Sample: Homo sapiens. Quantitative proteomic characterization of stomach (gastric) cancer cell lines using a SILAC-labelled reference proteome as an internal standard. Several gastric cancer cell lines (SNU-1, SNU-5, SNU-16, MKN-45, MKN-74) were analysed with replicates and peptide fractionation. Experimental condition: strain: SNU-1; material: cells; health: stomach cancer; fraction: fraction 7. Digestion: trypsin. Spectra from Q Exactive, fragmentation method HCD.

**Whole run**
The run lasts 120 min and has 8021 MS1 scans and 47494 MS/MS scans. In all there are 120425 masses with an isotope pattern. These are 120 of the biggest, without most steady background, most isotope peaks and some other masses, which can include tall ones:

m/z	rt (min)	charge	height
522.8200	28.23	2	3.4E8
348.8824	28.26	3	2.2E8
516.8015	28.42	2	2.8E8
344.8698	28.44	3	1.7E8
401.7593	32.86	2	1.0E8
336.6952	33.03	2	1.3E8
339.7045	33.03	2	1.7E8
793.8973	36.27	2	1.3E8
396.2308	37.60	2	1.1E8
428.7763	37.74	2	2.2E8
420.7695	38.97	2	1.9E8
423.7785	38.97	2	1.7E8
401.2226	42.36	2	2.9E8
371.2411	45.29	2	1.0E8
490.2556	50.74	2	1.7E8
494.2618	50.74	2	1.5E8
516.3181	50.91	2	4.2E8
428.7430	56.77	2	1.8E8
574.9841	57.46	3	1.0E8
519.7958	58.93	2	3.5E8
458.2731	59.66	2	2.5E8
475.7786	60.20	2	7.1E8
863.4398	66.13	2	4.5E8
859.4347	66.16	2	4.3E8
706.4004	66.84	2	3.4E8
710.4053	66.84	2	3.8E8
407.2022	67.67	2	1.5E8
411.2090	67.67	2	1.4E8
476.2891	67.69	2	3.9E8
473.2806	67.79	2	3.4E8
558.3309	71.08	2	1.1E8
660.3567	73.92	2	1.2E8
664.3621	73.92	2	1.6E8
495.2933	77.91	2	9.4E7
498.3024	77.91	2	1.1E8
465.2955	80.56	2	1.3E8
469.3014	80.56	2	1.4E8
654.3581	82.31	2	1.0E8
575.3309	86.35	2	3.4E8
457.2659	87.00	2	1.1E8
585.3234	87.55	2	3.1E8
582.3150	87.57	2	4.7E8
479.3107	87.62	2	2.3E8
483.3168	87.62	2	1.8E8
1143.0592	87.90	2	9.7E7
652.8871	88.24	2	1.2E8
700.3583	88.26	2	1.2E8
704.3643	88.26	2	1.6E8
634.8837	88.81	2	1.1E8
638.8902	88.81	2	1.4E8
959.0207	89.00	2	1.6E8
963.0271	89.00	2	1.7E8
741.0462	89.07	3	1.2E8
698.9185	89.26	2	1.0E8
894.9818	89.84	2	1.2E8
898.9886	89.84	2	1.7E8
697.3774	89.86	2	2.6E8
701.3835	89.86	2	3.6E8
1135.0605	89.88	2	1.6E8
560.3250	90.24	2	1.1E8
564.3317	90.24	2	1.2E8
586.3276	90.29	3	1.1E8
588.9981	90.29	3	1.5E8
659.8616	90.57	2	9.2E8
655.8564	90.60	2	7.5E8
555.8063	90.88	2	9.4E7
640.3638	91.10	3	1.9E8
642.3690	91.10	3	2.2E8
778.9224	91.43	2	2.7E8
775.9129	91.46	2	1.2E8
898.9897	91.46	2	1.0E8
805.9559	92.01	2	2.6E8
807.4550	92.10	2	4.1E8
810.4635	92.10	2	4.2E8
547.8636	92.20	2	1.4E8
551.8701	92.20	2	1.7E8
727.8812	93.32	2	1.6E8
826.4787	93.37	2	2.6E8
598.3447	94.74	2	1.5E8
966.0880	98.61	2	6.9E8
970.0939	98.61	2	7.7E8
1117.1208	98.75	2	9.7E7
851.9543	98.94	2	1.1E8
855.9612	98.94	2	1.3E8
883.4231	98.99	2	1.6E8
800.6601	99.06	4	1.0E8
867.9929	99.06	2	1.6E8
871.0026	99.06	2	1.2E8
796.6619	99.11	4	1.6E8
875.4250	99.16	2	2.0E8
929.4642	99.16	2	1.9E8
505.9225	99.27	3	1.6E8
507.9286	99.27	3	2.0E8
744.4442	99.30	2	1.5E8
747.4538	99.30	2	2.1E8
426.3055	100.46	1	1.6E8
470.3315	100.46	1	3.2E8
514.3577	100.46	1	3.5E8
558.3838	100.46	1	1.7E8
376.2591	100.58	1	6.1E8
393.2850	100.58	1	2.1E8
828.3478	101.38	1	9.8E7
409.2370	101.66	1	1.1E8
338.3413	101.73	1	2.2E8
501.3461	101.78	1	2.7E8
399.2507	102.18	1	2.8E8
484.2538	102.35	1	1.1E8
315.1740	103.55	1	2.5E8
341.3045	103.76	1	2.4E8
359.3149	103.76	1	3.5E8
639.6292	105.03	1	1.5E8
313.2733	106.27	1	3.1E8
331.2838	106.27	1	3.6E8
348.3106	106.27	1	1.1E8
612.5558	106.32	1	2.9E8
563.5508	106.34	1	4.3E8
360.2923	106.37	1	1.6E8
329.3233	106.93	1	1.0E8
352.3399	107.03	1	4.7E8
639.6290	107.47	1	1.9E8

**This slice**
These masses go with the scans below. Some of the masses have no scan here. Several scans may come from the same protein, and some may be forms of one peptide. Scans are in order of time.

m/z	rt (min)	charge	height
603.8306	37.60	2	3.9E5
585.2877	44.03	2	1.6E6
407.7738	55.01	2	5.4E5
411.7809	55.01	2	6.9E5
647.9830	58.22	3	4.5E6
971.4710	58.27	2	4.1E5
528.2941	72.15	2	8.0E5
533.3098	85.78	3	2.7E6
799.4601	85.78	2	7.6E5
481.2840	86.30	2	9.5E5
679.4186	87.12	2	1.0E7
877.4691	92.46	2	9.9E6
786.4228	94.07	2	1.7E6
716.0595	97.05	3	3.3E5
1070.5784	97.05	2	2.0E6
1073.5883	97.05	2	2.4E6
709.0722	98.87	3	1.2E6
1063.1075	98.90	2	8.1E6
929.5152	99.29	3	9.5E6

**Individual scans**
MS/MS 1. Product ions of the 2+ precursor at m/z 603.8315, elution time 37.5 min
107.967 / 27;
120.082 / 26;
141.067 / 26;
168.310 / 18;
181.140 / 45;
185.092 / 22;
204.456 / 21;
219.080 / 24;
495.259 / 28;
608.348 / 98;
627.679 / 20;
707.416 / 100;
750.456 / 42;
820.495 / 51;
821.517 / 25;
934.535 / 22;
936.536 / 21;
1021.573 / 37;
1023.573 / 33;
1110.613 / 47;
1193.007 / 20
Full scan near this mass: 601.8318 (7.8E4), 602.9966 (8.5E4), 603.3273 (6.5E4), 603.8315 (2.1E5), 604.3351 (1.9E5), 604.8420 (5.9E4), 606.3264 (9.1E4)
Peptide call: ANSNLVLQADR[+6.0201] (0.99)
From: U5 small nuclear ribonucleoprotein 200 kDa helicase (SNRNP200, O75643)
Ion assignments: 181.140: y1; 495.259: y4; 608.348: y5; 707.416: y6; 820.495: y7; 934.535: y8; 1021.573: y9

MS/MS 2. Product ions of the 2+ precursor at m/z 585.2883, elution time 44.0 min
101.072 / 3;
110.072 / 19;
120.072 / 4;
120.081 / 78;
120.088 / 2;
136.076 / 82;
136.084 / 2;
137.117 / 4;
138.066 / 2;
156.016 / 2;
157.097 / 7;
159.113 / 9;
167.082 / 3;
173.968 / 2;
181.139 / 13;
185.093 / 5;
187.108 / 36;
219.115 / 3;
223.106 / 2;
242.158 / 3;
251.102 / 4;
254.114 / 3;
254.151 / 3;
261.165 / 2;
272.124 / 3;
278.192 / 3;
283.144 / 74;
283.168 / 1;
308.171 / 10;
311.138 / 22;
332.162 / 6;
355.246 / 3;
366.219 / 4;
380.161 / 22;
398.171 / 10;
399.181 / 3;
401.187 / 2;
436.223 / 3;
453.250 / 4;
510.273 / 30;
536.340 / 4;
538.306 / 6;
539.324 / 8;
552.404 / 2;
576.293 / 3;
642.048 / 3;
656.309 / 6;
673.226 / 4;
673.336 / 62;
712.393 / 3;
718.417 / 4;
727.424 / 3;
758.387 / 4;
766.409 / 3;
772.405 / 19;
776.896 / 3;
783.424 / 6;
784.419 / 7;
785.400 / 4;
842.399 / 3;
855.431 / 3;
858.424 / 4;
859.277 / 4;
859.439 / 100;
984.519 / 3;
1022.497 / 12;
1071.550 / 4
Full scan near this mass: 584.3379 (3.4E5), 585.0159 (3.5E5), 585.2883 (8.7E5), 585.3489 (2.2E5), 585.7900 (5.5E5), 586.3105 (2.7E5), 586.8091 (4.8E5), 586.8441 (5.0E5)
Peptide call: FYSVYGSGQR[+6.0201] (0.99)
From: Small ribosomal subunit protein mS23 (MRPS23, Q9Y3D9)
Ion assignments: 101.072: immonium Q; 120.081: immonium F; 136.076: immonium Y; 159.113: internal SV-CO; 181.139: y1; 187.108: internal SV; 223.106: internal YS-CO; 251.102: internal YS; 283.144: a2; 311.138: b2; 366.219: y3; 380.161: b3-H2O; 398.171: b3; 436.223: y4-NH3; 453.250: y4; 510.273: y5; 656.309: y6-NH3; 673.336: y6; 772.405: y7; 859.439: y8; 1022.497: y9

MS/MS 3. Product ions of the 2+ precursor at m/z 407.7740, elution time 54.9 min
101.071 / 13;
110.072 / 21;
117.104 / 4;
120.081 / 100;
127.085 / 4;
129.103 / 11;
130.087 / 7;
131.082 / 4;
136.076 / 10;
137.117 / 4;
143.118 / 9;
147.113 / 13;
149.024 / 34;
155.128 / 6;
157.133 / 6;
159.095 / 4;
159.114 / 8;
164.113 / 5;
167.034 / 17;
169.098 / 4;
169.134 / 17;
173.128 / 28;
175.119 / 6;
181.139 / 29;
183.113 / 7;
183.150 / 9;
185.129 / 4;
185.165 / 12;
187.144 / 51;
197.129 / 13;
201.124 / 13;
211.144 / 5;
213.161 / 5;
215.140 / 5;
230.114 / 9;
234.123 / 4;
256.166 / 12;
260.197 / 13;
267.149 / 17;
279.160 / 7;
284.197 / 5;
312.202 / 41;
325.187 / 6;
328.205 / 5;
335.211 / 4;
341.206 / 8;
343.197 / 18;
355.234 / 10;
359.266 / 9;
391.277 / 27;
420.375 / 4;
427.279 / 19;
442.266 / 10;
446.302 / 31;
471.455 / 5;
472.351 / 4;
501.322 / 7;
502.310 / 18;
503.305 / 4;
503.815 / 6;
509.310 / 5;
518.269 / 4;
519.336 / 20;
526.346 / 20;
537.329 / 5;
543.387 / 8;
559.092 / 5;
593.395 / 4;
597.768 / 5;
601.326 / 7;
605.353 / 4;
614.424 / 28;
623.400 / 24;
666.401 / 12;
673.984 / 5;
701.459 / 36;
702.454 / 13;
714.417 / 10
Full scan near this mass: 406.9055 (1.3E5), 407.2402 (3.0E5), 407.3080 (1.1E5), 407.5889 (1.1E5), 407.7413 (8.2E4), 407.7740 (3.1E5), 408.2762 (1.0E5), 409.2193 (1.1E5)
Peptide call: LSAAIVLK (0.99)
From: Nuclear pore complex protein Nup133 (NUP133, Q8WUM0)
Ion assignments: 129.103: y1-H2O; 130.087: y1-NH3; 147.113: y1; 173.128: a2; 183.113: b2-H2O; 201.124: b2; 260.197: y2; 325.187: b4-H2O; 343.197: b4; 359.266: y3; 472.351: y4; 543.387: y5; 614.424: y6; 701.459: y7

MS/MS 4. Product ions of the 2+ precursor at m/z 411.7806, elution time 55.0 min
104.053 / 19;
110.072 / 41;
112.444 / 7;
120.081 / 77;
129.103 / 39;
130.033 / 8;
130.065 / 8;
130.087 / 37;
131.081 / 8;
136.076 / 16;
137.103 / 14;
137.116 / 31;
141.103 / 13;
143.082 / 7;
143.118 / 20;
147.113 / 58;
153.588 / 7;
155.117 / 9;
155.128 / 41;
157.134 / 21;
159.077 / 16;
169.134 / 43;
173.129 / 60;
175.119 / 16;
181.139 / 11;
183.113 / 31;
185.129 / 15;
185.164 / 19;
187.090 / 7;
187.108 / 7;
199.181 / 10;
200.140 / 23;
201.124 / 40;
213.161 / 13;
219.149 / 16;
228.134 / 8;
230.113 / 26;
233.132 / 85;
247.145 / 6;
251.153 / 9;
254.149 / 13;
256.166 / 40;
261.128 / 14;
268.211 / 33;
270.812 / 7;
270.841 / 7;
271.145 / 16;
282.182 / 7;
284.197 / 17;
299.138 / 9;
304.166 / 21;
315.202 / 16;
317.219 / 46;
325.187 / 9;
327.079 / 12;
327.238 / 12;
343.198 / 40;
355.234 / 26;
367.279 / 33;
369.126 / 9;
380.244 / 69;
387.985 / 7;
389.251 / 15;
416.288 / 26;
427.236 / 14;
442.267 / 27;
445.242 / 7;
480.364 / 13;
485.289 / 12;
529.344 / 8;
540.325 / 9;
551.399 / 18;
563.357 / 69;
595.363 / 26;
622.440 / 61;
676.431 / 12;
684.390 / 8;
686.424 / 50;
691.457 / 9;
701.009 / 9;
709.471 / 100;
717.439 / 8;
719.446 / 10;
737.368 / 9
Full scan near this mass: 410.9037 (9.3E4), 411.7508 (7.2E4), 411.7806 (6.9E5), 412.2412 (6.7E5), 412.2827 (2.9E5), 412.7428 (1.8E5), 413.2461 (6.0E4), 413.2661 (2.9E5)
Against scan 3, this peptide measures about 8.01 Da heavier. The peaks in common include scan 3's b2 and b4. Moved by the same mass: scan 3's y1 to 155.128, y2 to 268.211, y3 to 367.279, y4 to 480.364, y5 to 551.399.
Peptide call: LSAAIVLK[+8.0142] (0.99)
From: Nuclear pore complex protein Nup133 (NUP133, Q8WUM0)
Ion assignments: 137.116: y1-H2O; 155.128: y1; 173.129: a2; 183.113: b2-H2O; 201.124: b2; 230.113: internal SAA; 254.149: b3-H2O; 256.166: internal AAI; 268.211: y2; 284.197: internal AIV; 315.202: a4; 325.187: b4-H2O; 343.198: b4; 355.234: internal AAIV; 367.279: y3; 480.364: y4; 551.399: y5; 622.440: y6; 691.457: y7-H2O; 709.471: y7

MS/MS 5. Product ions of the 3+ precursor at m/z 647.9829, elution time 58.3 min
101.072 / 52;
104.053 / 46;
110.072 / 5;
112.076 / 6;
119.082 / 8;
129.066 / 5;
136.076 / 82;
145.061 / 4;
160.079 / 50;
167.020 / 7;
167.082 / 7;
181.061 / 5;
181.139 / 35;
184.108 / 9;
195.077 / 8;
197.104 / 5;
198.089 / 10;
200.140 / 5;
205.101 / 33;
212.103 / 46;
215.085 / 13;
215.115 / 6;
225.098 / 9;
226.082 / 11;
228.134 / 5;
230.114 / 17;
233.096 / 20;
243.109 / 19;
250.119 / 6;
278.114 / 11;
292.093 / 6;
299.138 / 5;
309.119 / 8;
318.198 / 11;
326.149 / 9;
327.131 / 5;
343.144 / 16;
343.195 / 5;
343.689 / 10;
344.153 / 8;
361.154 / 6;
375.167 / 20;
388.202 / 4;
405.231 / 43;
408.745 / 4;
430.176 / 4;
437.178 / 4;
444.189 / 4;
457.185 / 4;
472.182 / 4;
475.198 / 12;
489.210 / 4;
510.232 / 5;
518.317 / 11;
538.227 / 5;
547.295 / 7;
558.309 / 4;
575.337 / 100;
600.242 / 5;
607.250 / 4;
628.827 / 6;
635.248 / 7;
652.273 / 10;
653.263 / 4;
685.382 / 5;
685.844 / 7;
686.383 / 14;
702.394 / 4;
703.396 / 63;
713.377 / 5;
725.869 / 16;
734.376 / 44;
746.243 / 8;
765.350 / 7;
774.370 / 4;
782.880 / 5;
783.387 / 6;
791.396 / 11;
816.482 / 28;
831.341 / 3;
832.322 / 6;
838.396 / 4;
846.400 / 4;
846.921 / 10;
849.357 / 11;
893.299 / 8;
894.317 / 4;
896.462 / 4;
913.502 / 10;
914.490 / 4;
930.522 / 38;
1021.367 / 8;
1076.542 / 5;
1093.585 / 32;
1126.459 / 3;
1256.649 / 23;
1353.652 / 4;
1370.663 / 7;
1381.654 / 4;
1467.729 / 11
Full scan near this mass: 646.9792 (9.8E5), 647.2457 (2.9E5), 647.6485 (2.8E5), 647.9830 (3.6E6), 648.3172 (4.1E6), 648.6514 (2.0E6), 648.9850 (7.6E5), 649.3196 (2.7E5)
Peptide call: MTQNPNYYNLQGISHR[+6.0201] (0.99)
From: U5 small nuclear ribonucleoprotein 200 kDa helicase (SNRNP200, O75643)
Ion assignments: 101.072: immonium Q; 104.053: immonium M; 110.072: immonium H; 136.076: immonium Y; 181.139: y1; 184.108: internal NP-CO; 197.104: internal SH-CO; 200.140: internal NL-CO; 205.101: a2; 212.103: internal NP; 215.085: b2-H2O; 215.115: internal QN-CO; 225.098: internal SH; 228.134: internal NL; 230.114: internal TQ; 233.096: b2; 243.109: internal QN; 250.119: internal NY-CO; 278.114: internal NY; 299.138: internal YY-CO; 318.198: y2; 327.131: internal YY; 343.144: b3-H2O; 343.195: y6-H2O²⁺; 343.689: y6-NH3²⁺; 361.154: b3; 375.167: internal PNY; 388.202: y3-NH3; 405.231: y3; 408.745: y7²⁺; 457.185: b4-H2O; 475.198: b4; 489.210: internal NPNY; 518.317: y4; 538.227: internal PNYY; 547.295: y9²⁺; 558.309: y5-NH3; 575.337: y5; 628.827: y10²⁺; 652.273: internal PNYYN; 685.382: y6-H2O; 685.844: y11²⁺; 703.396: y6; 725.869: y12-NH3²⁺; 734.376: y12²⁺; 782.880: y13-NH3²⁺; 783.387: y13-NH3²⁺+i; 791.396: y13²⁺; 816.482: y7; 831.341: b7-H2O; 832.322: b7-NH3; 846.921: y14-NH3²⁺; 849.357: b7; 913.502: y8-NH3; 930.522: y8; 1093.585: y9; 1126.459: b9; 1256.649: y10

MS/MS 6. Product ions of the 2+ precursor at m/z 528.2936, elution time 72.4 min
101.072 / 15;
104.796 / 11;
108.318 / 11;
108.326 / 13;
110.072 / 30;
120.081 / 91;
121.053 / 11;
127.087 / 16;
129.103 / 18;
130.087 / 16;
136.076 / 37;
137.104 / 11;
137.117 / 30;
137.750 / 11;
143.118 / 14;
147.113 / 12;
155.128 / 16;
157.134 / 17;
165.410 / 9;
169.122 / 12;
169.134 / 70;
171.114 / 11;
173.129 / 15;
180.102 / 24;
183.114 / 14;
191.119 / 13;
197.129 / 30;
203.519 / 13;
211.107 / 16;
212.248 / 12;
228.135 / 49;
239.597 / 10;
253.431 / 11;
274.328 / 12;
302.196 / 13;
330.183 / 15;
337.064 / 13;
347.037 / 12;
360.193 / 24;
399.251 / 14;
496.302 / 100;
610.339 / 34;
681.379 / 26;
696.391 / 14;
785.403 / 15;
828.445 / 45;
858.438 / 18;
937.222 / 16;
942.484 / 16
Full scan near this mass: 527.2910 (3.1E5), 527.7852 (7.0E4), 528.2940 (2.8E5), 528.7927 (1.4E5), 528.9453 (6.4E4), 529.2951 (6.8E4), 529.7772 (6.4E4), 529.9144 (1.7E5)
Peptide call: LNFANPPFK[+8.0142] (0.99)
From: Dual specificity mitogen-activated protein kinase kinase 4 (MAP2K4, P45985)
Ion assignments: 120.081: immonium F; 137.117: y1-H2O; 155.128: y1; 211.107: b2-NH3; 228.135: b2; 302.196: y2; 399.251: y3; 496.302: y4; 610.339: y5; 681.379: y6; 828.445: y7; 942.484: y8

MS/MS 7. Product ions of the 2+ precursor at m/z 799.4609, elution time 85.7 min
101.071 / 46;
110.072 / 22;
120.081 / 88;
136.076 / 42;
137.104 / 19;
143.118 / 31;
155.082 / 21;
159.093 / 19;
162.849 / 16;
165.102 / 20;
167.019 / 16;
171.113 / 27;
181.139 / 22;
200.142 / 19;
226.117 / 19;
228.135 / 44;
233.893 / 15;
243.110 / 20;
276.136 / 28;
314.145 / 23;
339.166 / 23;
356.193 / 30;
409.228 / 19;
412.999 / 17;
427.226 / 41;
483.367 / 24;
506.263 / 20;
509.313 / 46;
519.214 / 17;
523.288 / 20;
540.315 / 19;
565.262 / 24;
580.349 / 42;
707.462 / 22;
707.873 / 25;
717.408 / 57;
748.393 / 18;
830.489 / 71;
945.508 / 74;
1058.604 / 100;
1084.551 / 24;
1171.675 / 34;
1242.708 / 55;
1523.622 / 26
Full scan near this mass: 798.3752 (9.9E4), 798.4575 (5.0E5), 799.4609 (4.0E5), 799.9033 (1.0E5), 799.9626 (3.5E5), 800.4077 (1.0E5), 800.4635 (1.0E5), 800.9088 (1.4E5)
Peptide call: LNQALLDLHALGSAR[+6.0201] (0.99)
From: Ferritin light chain (FTL, P02792)
Ion assignments: 101.071: immonium Q; 110.072: immonium H; 143.118: internal LG-CO; 171.113: internal LG; 181.139: y1; 200.142: a2; 228.135: b2; 243.110: internal NQ; 314.145: internal NQA; 339.166: b3-NH3; 356.193: b3; 427.226: b4; 509.313: y5; 523.288: b5-NH3; 540.315: b5; 580.349: y6; 717.408: y7; 830.489: y8; 945.508: y9; 1058.604: y10; 1171.675: y11; 1242.708: y12

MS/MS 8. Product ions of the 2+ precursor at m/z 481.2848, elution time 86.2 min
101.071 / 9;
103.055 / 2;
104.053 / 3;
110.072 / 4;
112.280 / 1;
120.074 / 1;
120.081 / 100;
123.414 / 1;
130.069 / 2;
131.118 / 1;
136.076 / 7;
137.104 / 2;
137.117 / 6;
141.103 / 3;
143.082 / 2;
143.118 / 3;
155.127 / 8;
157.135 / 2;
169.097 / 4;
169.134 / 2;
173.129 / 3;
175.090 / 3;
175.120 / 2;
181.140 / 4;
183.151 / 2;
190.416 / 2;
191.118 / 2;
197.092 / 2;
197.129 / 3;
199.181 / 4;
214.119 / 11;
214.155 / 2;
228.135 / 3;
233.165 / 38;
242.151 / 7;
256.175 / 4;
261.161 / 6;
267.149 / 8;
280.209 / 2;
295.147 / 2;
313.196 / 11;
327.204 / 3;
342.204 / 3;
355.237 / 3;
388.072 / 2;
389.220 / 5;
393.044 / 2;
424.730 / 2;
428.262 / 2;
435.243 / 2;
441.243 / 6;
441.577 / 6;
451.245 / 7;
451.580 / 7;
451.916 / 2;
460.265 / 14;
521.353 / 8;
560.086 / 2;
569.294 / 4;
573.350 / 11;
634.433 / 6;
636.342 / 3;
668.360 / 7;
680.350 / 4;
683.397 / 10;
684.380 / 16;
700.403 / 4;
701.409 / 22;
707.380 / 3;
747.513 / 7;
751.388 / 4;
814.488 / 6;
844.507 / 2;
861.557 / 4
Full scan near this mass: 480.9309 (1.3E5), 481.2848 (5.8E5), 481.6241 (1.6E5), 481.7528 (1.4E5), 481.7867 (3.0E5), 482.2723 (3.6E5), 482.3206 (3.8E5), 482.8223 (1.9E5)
Peptide call: FLQLFGTK[+8.0142] (0.99)
From: E3 ubiquitin-protein ligase TRIM47 (TRIM47, Q96LD4)
Ion assignments: 101.071: immonium Q; 120.081: immonium F; 137.117: y1-H2O; 155.127: y1; 214.155: internal LQ-CO; 233.165: a2; 242.151: internal LQ; 256.175: y2; 261.161: b2; 313.196: y3; 342.204: y6-H2O²⁺; 355.237: internal LQL; 389.220: b3; 460.265: y4; 573.350: y5; 683.397: y6-H2O; 684.380: y6-NH3; 701.409: y6; 814.488: y7

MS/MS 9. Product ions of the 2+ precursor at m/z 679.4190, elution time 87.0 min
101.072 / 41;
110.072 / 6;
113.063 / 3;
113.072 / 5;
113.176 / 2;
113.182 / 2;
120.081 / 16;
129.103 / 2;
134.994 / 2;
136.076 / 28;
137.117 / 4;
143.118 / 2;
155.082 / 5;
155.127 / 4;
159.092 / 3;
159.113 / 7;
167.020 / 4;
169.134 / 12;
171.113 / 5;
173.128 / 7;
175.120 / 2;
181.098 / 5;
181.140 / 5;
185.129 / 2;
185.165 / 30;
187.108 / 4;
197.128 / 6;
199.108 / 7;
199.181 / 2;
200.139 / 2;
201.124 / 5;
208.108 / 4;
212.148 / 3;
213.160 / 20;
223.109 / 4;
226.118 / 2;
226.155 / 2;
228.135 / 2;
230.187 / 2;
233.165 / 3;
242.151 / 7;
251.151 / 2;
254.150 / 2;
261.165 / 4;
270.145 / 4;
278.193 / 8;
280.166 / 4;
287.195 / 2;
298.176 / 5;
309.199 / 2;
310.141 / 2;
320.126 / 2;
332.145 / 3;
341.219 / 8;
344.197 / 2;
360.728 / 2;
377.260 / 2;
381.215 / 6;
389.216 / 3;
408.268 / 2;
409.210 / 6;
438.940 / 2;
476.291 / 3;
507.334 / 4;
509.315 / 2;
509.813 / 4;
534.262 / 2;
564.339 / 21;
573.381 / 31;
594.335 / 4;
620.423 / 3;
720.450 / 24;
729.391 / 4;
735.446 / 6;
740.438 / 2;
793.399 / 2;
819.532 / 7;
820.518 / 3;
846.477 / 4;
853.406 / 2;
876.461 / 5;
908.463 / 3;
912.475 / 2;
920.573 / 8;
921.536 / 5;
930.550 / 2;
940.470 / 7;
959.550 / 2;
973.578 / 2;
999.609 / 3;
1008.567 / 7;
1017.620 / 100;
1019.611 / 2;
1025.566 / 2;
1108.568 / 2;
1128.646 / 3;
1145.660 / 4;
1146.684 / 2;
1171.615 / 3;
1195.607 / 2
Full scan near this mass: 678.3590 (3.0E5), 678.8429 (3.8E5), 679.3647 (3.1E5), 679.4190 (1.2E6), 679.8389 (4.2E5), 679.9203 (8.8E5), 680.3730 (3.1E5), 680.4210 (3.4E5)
Peptide call: VLQPTVFPVVPR[+6.0201] (0.99)
From: Long-chain-fatty-acid--CoA ligase 1 (ACSL1, P33121)
Ion assignments: 101.072: immonium Q; 120.081: immonium F; 169.134: internal PV-CO; 171.113: internal PT-CO; 173.128: internal TV-CO; 181.098: internal PT-H2O; 181.140: y1; 185.165: a2; 197.128: internal PV; 199.108: internal PT; 201.124: internal TV; 213.160: b2; 226.118: internal QP; 242.151: internal LQ; 261.165: y2-NH3; 278.193: y2; 280.166: internal PTV-H2O; 298.176: internal PTV; 341.219: b3; 344.197: internal VFP; 360.728: y6²⁺; 377.260: y3; 509.315: y9²⁺; 564.339: y10-H2O²⁺; 573.381: y5; 720.450: y6; 819.532: y7; 920.573: y8; 999.609: y9-H2O; 1017.620: y9; 1128.646: y10-NH3

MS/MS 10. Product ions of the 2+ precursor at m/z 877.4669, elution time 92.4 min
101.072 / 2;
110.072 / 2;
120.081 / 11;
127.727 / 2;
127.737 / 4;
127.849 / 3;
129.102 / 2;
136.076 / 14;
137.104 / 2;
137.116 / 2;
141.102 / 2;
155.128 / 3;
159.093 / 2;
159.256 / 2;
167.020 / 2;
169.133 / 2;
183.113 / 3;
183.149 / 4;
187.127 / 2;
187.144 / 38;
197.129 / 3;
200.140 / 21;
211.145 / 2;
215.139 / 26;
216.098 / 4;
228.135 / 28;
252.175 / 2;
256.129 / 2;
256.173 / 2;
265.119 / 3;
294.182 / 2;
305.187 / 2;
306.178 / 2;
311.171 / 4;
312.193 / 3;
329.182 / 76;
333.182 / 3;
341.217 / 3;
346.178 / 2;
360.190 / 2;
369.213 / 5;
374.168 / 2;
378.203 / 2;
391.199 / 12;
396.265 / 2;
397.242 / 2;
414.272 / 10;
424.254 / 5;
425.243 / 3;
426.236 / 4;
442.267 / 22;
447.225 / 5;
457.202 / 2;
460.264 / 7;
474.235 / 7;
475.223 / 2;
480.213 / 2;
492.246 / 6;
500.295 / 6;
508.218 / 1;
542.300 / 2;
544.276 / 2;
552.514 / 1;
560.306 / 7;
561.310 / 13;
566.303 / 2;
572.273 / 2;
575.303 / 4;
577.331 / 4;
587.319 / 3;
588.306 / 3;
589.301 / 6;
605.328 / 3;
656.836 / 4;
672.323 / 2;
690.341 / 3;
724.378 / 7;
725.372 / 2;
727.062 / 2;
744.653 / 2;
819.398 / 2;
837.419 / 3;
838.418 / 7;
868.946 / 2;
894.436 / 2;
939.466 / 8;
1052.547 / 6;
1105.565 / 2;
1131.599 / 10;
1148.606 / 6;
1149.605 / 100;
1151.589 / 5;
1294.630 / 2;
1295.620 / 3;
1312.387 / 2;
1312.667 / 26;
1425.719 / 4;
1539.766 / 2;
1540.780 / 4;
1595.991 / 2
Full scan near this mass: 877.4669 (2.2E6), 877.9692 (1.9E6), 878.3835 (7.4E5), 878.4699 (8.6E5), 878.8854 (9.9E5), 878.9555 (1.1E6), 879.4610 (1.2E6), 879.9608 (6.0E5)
Peptide call: TINLYPLTNYTFGTK[+8.0142] (0.99)
From: Cleavage and polyadenylation specificity factor subunit 5 (NUDT21, O43809)
Ion assignments: 120.081: immonium F; 136.076: immonium Y; 137.116: y1-H2O; 155.128: y1; 183.149: internal PL-CO; 187.144: a2; 197.129: b2-H2O; 200.140: internal IN-CO; 211.145: internal PL; 215.139: b2; 216.098: internal TN; 228.135: internal IN; 256.173: y2; 265.119: internal YT; 294.182: internal PLT-H2O; 311.171: b3-H2O; 312.193: internal PLT; 329.182: b3; 341.217: internal INL; 391.199: internal NLY; 414.272: a4; 424.254: b4-H2O; 425.243: b4-NH3; 426.236: internal PLTN; 442.267: b4; 460.264: y4; 492.246: internal LTNY; 561.310: y5; 566.303: y10-H2O²⁺; 575.303: y10²⁺; 577.331: a5; 587.319: b5-H2O; 588.306: b5-NH3; 589.301: internal PLTNY; 605.328: b5; 656.836: y11²⁺; 690.341: internal PLTNYT; 724.378: y6; 838.418: y7; 868.946: p-NH3²⁺; 939.466: y8; 1052.547: y9; 1131.599: y10-H2O; 1149.605: y10; 1312.667: y11

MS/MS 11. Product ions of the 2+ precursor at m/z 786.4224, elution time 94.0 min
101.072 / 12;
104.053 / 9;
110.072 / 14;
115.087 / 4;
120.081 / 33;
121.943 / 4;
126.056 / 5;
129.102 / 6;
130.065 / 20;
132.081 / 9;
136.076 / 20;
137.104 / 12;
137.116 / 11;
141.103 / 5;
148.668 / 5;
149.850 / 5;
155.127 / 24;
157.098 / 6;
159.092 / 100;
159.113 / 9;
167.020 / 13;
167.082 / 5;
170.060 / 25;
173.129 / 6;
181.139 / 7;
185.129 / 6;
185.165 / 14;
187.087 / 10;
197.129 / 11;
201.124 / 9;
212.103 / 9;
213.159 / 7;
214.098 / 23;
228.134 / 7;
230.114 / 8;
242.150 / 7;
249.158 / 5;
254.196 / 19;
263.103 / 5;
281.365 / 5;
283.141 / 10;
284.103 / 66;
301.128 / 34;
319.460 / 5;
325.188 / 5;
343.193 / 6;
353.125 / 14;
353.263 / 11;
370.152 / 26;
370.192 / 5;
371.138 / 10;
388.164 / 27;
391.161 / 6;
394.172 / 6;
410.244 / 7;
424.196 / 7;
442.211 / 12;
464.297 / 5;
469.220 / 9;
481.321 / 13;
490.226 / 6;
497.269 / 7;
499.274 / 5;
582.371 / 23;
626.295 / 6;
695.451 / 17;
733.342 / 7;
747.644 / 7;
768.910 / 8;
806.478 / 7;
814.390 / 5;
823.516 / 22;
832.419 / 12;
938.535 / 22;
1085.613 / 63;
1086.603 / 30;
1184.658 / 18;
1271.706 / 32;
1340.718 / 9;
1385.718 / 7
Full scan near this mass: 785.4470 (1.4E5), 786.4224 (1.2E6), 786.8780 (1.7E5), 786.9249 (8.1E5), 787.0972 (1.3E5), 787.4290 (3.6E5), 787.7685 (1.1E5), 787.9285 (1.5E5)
Peptide call: WNSVFDQLTQVVK[+8.0142] (0.99)
From: Dual specificity mitogen-activated protein kinase kinase 4 (MAP2K4, P45985)
Ion assignments: 101.072: immonium Q; 120.081: immonium F; 137.116: y1-H2O; 155.127: y1; 159.092: immonium W; 212.103: internal TQ-H2O; 228.134: internal QV; 230.114: internal TQ; 242.150: internal QL; 254.196: y2; 263.103: internal FD; 284.103: b2-NH3; 301.128: b2; 353.263: y3; 370.152: b3-H2O; 371.138: b3-NH3; 388.164: b3; 391.161: internal FDQ; 464.297: y4-NH3; 469.220: b4-H2O; 481.321: y4; 490.226: internal VFDQ; 582.371: y5; 695.451: y6; 806.478: y7-NH3; 823.516: y7; 938.535: y8; 1085.613: y9; 1184.658: y10; 1271.706: y11

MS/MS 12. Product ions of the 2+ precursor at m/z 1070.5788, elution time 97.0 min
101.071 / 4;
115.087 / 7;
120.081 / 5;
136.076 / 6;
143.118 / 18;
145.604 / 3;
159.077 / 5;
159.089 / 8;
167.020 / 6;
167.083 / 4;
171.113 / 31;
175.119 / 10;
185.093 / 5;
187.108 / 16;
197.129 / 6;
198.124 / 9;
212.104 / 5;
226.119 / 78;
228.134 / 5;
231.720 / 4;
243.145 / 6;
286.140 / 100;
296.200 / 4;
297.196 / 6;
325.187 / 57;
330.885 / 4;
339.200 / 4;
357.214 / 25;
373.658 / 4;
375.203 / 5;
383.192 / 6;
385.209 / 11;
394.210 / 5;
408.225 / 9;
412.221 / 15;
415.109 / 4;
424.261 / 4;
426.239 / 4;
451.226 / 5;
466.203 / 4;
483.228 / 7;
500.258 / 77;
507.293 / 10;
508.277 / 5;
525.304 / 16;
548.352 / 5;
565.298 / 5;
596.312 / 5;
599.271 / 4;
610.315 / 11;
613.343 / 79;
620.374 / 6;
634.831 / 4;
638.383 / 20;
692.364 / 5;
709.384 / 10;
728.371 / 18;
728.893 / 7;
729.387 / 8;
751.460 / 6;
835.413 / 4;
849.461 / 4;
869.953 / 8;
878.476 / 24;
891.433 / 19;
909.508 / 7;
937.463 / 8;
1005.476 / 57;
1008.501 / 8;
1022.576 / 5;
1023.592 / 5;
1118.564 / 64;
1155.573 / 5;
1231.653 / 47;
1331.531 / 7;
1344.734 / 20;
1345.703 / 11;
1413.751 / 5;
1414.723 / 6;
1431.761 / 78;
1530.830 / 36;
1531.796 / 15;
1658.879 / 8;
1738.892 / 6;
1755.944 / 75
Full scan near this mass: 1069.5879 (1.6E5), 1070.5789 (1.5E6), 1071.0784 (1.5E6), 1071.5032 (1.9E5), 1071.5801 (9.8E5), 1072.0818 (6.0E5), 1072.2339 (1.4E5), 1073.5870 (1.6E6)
Peptide call: GLDVPQVSLIINYDLPNNR (0.99)
From: Eukaryotic initiation factor 4A-III (EIF4A3, P38919)
Ion assignments: 101.071: immonium Q; 136.076: immonium Y; 143.118: a2; 171.113: b2; 175.119: y1; 187.108: internal VS; 197.129: internal VP; 198.124: internal PQ-CO; 212.104: internal PN; 226.119: internal PQ; 228.134: internal QV; 286.140: b3; 325.187: internal VPQ; 357.214: a4; 385.209: b4; 412.221: internal PQVS; 483.228: y4-NH3; 500.258: y4; 525.304: internal PQVSL; 596.312: y5-NH3; 610.315: b6; 613.343: y5; 692.364: b7-NH3; 709.384: b7; 728.371: y6; 869.953: y15-NH3²⁺; 878.476: y15²⁺; 891.433: y7; 909.508: b9; 1005.476: y8; 1118.564: y9; 1231.653: y10; 1344.734: y11; 1413.751: y12-H2O; 1414.723: y12-NH3; 1431.761: y12; 1530.830: y13; 1658.879: y14; 1755.944: y15

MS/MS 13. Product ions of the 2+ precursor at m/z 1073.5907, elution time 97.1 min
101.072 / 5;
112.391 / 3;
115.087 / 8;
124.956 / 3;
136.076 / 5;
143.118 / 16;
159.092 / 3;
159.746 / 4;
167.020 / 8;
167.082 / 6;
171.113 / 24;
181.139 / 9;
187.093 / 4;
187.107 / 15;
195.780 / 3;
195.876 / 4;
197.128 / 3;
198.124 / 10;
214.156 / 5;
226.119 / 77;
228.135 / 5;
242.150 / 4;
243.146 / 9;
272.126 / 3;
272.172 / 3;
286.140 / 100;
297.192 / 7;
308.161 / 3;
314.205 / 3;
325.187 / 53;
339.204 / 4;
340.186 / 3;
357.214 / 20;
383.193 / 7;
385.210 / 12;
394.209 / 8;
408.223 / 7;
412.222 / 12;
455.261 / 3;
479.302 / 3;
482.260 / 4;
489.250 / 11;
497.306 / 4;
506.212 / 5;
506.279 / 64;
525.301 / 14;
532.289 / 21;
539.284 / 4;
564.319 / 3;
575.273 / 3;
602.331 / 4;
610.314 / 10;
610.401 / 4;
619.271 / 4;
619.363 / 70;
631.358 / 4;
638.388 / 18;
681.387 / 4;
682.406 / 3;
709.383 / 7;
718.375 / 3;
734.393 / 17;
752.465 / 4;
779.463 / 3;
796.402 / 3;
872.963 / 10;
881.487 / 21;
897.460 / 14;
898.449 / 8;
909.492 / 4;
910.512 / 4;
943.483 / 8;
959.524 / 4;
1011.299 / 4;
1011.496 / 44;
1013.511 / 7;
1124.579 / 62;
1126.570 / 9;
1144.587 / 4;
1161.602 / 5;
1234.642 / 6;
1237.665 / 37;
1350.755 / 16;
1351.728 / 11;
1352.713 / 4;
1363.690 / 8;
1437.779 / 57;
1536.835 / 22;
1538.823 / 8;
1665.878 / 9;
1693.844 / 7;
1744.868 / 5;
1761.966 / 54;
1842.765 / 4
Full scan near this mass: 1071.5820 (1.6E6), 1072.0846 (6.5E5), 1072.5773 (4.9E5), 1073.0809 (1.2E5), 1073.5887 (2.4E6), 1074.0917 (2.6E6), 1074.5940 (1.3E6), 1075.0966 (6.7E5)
Compared with scan 12, this peptide measures about 6.02 Da heavier. The peaks in common include that scan's b2, b3, b4, b6, b7 and b9. Moved by the same mass: scan 12's y1 to 181.139, y4 to 506.279, y5 to 619.363, y6 to 734.393, y7 to 897.460.
Peptide call: GLDVPQVSLIINYDLPNNR[+6.0201] (0.90)
From: Eukaryotic initiation factor 4A-III (EIF4A3, P38919)
Ion assignments: 101.072: immonium Q; 136.076: immonium Y; 143.118: a2; 171.113: b2; 181.139: y1; 187.107: internal VS; 197.128: internal VP; 198.124: internal PQ-CO; 226.119: internal PQ; 228.135: internal QV; 286.140: b3; 314.205: internal SLI; 325.187: internal VPQ; 357.214: a4; 385.210: b4; 412.222: internal PQVS; 482.260: b5; 489.250: y4-NH3; 506.279: y4; 525.301: internal PQVSL; 602.331: y5-NH3; 610.314: b6; 619.363: y5; 638.388: internal PQVSLI; 709.383: b7; 734.393: y6; 872.963: y15-NH3²⁺; 881.487: y15²⁺; 897.460: y7; 909.492: b9; 1011.496: y8; 1124.579: y9; 1237.665: y10; 1350.755: y11; 1437.779: y12; 1536.835: y13; 1761.966: y15

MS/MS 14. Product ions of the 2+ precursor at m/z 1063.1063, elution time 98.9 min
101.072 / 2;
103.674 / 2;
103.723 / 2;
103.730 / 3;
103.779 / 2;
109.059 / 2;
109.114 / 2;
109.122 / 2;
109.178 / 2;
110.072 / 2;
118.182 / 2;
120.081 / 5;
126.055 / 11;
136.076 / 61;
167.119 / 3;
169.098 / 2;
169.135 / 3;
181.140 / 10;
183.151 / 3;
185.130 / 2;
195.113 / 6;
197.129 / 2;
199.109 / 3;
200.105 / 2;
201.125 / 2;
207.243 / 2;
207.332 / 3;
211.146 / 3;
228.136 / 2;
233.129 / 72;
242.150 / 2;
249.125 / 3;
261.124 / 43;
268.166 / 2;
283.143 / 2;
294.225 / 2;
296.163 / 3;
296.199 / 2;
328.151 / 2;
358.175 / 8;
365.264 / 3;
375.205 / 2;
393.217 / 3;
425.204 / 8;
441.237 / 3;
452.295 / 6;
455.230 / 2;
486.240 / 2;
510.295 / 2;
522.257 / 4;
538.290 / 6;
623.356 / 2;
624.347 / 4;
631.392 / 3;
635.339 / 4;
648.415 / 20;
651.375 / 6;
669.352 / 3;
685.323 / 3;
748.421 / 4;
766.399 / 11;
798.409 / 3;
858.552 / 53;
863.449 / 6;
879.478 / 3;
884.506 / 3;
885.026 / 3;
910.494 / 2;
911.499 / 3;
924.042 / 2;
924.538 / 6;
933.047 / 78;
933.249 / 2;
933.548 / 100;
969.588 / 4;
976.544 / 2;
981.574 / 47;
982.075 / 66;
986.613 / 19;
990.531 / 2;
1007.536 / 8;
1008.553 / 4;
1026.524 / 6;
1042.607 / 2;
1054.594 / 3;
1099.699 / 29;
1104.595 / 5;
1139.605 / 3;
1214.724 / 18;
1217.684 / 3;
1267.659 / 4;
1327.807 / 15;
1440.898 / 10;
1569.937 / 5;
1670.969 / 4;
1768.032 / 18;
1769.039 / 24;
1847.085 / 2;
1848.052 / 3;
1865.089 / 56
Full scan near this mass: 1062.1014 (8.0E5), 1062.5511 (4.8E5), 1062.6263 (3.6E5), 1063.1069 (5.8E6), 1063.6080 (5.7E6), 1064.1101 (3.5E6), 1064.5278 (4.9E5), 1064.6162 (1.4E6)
Peptide call: YPPPTELLDLQPLPVSALR[+6.0201] (0.99)
From: U5 small nuclear ribonucleoprotein 200 kDa helicase (SNRNP200, O75643)
Ion assignments: 101.072: immonium Q; 136.076: immonium Y; 167.119: internal PP-CO; 169.135: internal PV-CO; 181.140: y1; 183.151: internal PL-CO; 185.130: internal AL; 195.113: internal PP; 197.129: internal PV; 199.109: internal PT; 211.146: internal PL; 233.129: a2; 242.150: internal LQ; 261.124: b2; 294.225: y2; 296.163: internal PPT; 328.151: internal PTE; 358.175: b3; 365.264: y3; 393.217: internal PPPT; 425.204: internal PPTE; 441.237: internal PTEL; 452.295: y4; 455.230: b4; 522.257: internal PPPTE; 538.290: internal PPTEL; 631.392: y6-NH3; 635.339: internal PPPTEL; 648.415: y6; 651.375: internal PPTELL; 669.352: internal PTELLD; 685.323: b6; 798.409: b7; 858.552: y8; 911.499: b8; 924.042: y17-H2O²⁺; 924.538: y17-NH3²⁺; 933.047: y17²⁺; 933.548: y17²⁺+i; 969.588: y9-NH3; 981.574: y18²⁺; 982.075: y18²⁺+i; 986.613: y9; 1026.524: b9; 1054.594: p-NH3²⁺; 1099.699: y10; 1139.605: b10; 1214.724: y11; 1267.659: b11; 1327.807: y12; 1440.898: y13; 1569.937: y14; 1670.969: y15; 1768.032: y16; 1769.039: y16+i; 1847.085: y17-H2O; 1848.052: y17-NH3; 1865.089: y17

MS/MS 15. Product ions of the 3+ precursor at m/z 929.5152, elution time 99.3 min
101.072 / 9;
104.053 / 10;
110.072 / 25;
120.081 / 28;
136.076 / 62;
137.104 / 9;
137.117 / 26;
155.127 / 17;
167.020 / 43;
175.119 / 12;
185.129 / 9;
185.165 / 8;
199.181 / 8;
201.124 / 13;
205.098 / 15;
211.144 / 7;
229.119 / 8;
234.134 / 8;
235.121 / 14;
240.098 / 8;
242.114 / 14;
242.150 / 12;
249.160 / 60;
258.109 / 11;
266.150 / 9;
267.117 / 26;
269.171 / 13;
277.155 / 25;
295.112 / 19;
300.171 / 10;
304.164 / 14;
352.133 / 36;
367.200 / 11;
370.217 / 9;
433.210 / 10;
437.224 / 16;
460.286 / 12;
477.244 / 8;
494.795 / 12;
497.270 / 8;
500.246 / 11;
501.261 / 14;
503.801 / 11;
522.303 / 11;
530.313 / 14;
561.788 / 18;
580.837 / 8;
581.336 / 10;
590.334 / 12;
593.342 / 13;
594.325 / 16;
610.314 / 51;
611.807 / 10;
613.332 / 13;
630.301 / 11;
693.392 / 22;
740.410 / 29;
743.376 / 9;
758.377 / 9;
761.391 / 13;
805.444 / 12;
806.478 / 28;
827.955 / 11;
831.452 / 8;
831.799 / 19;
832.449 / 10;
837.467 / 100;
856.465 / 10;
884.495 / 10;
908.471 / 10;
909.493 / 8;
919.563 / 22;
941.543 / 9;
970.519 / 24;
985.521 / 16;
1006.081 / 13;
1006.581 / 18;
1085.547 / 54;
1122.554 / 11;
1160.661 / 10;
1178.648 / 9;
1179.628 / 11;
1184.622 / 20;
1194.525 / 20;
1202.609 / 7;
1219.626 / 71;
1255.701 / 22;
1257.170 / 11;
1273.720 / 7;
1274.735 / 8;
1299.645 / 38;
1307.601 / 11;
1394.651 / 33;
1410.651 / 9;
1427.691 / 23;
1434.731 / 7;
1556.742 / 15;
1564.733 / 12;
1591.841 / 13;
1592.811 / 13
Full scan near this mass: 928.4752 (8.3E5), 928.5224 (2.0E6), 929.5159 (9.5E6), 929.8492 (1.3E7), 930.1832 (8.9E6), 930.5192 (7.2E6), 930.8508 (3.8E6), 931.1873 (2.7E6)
Peptide call: YLPPATQVVLISATLPHEILEMTNK[+8.0142] (0.99)
From: Eukaryotic initiation factor 4A-III (EIF4A3, P38919)
Ion assignments: 101.072: immonium Q; 104.053: immonium M; 110.072: immonium H; 136.076: immonium Y; 137.117: y1-H2O; 155.127: y1; 249.160: a2; 266.150: internal PPA; 269.171: y2; 277.155: b2; 367.200: internal PPAT; 370.217: y3; 477.244: internal LPHE; 497.270: internal PATQV; 501.261: y4; 561.788: y9²⁺; 590.334: internal PHEIL; 594.325: internal PPATQV; 610.314: y10²⁺; 630.301: y5; 743.376: y6; 837.467: y23³⁺; 856.465: y7; 909.493: y16²⁺; 985.521: y8; 1122.554: y9; 1202.609: y10-NH3; 1219.626: y10; 1255.701: y23²⁺; 1591.841: y14

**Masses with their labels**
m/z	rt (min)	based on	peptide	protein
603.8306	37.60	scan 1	ANSNLVLQADR[+6.0201]	SNRNP200
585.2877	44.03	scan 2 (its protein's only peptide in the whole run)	FYSVYGSGQR[+6.0201]	MRPS23 (rests on one peptide)
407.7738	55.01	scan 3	LSAAIVLK	NUP133
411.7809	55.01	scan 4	LSAAIVLK[+8.0142]	NUP133
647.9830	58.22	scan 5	MTQNPNYYNLQGISHR[+6.0201]	SNRNP200
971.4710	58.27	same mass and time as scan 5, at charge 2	MTQNPNYYNLQGISHR[+6.0201]	SNRNP200
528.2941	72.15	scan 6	LNFANPPFK[+8.0142]	MAP2K4
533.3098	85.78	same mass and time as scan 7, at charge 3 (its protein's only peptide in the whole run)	LNQALLDLHALGSAR[+6.0201]	FTL (rests on one peptide)
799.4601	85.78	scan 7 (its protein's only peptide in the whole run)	LNQALLDLHALGSAR[+6.0201]	FTL (rests on one peptide)
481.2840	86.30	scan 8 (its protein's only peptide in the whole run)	FLQLFGTK[+8.0142]	TRIM47 (rests on one peptide)
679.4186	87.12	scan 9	VLQPTVFPVVPR[+6.0201]	ACSL1
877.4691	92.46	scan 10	TINLYPLTNYTFGTK[+8.0142]	NUDT21
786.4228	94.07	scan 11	WNSVFDQLTQVVK[+8.0142]	MAP2K4
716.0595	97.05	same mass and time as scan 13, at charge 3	GLDVPQVSLIINYDLPNNR[+6.0201]	EIF4A3
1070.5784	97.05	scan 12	GLDVPQVSLIINYDLPNNR	EIF4A3
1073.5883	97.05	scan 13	GLDVPQVSLIINYDLPNNR[+6.0201]	EIF4A3
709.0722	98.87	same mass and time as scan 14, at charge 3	YPPPTELLDLQPLPVSALR[+6.0201]	SNRNP200
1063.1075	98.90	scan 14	YPPPTELLDLQPLPVSALR[+6.0201]	SNRNP200
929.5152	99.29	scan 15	YLPPATQVVLISATLPHEILEMTNK[+8.0142]	EIF4A3

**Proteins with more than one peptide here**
- Scans 1, 5 and 14: 3 peptides of U5 small nuclear ribonucleoprotein 200 kDa helicase (SNRNP200, O75643). These scans cover residues 15-25, 1295-1313 and 1764-1779 of its 2136 residues.
- Scans 6 and 11: 2 peptides of Dual specificity mitogen-activated protein kinase kinase 4 (MAP2K4, P45985). These scans cover residues 46-54 and 310-322 of its 399 residues.
- Scans 12, 13 and 15: 2 peptides of Eukaryotic initiation factor 4A-III (EIF4A3, P38919). These scans cover residues 207-231 and 340-358 of its 411 residues.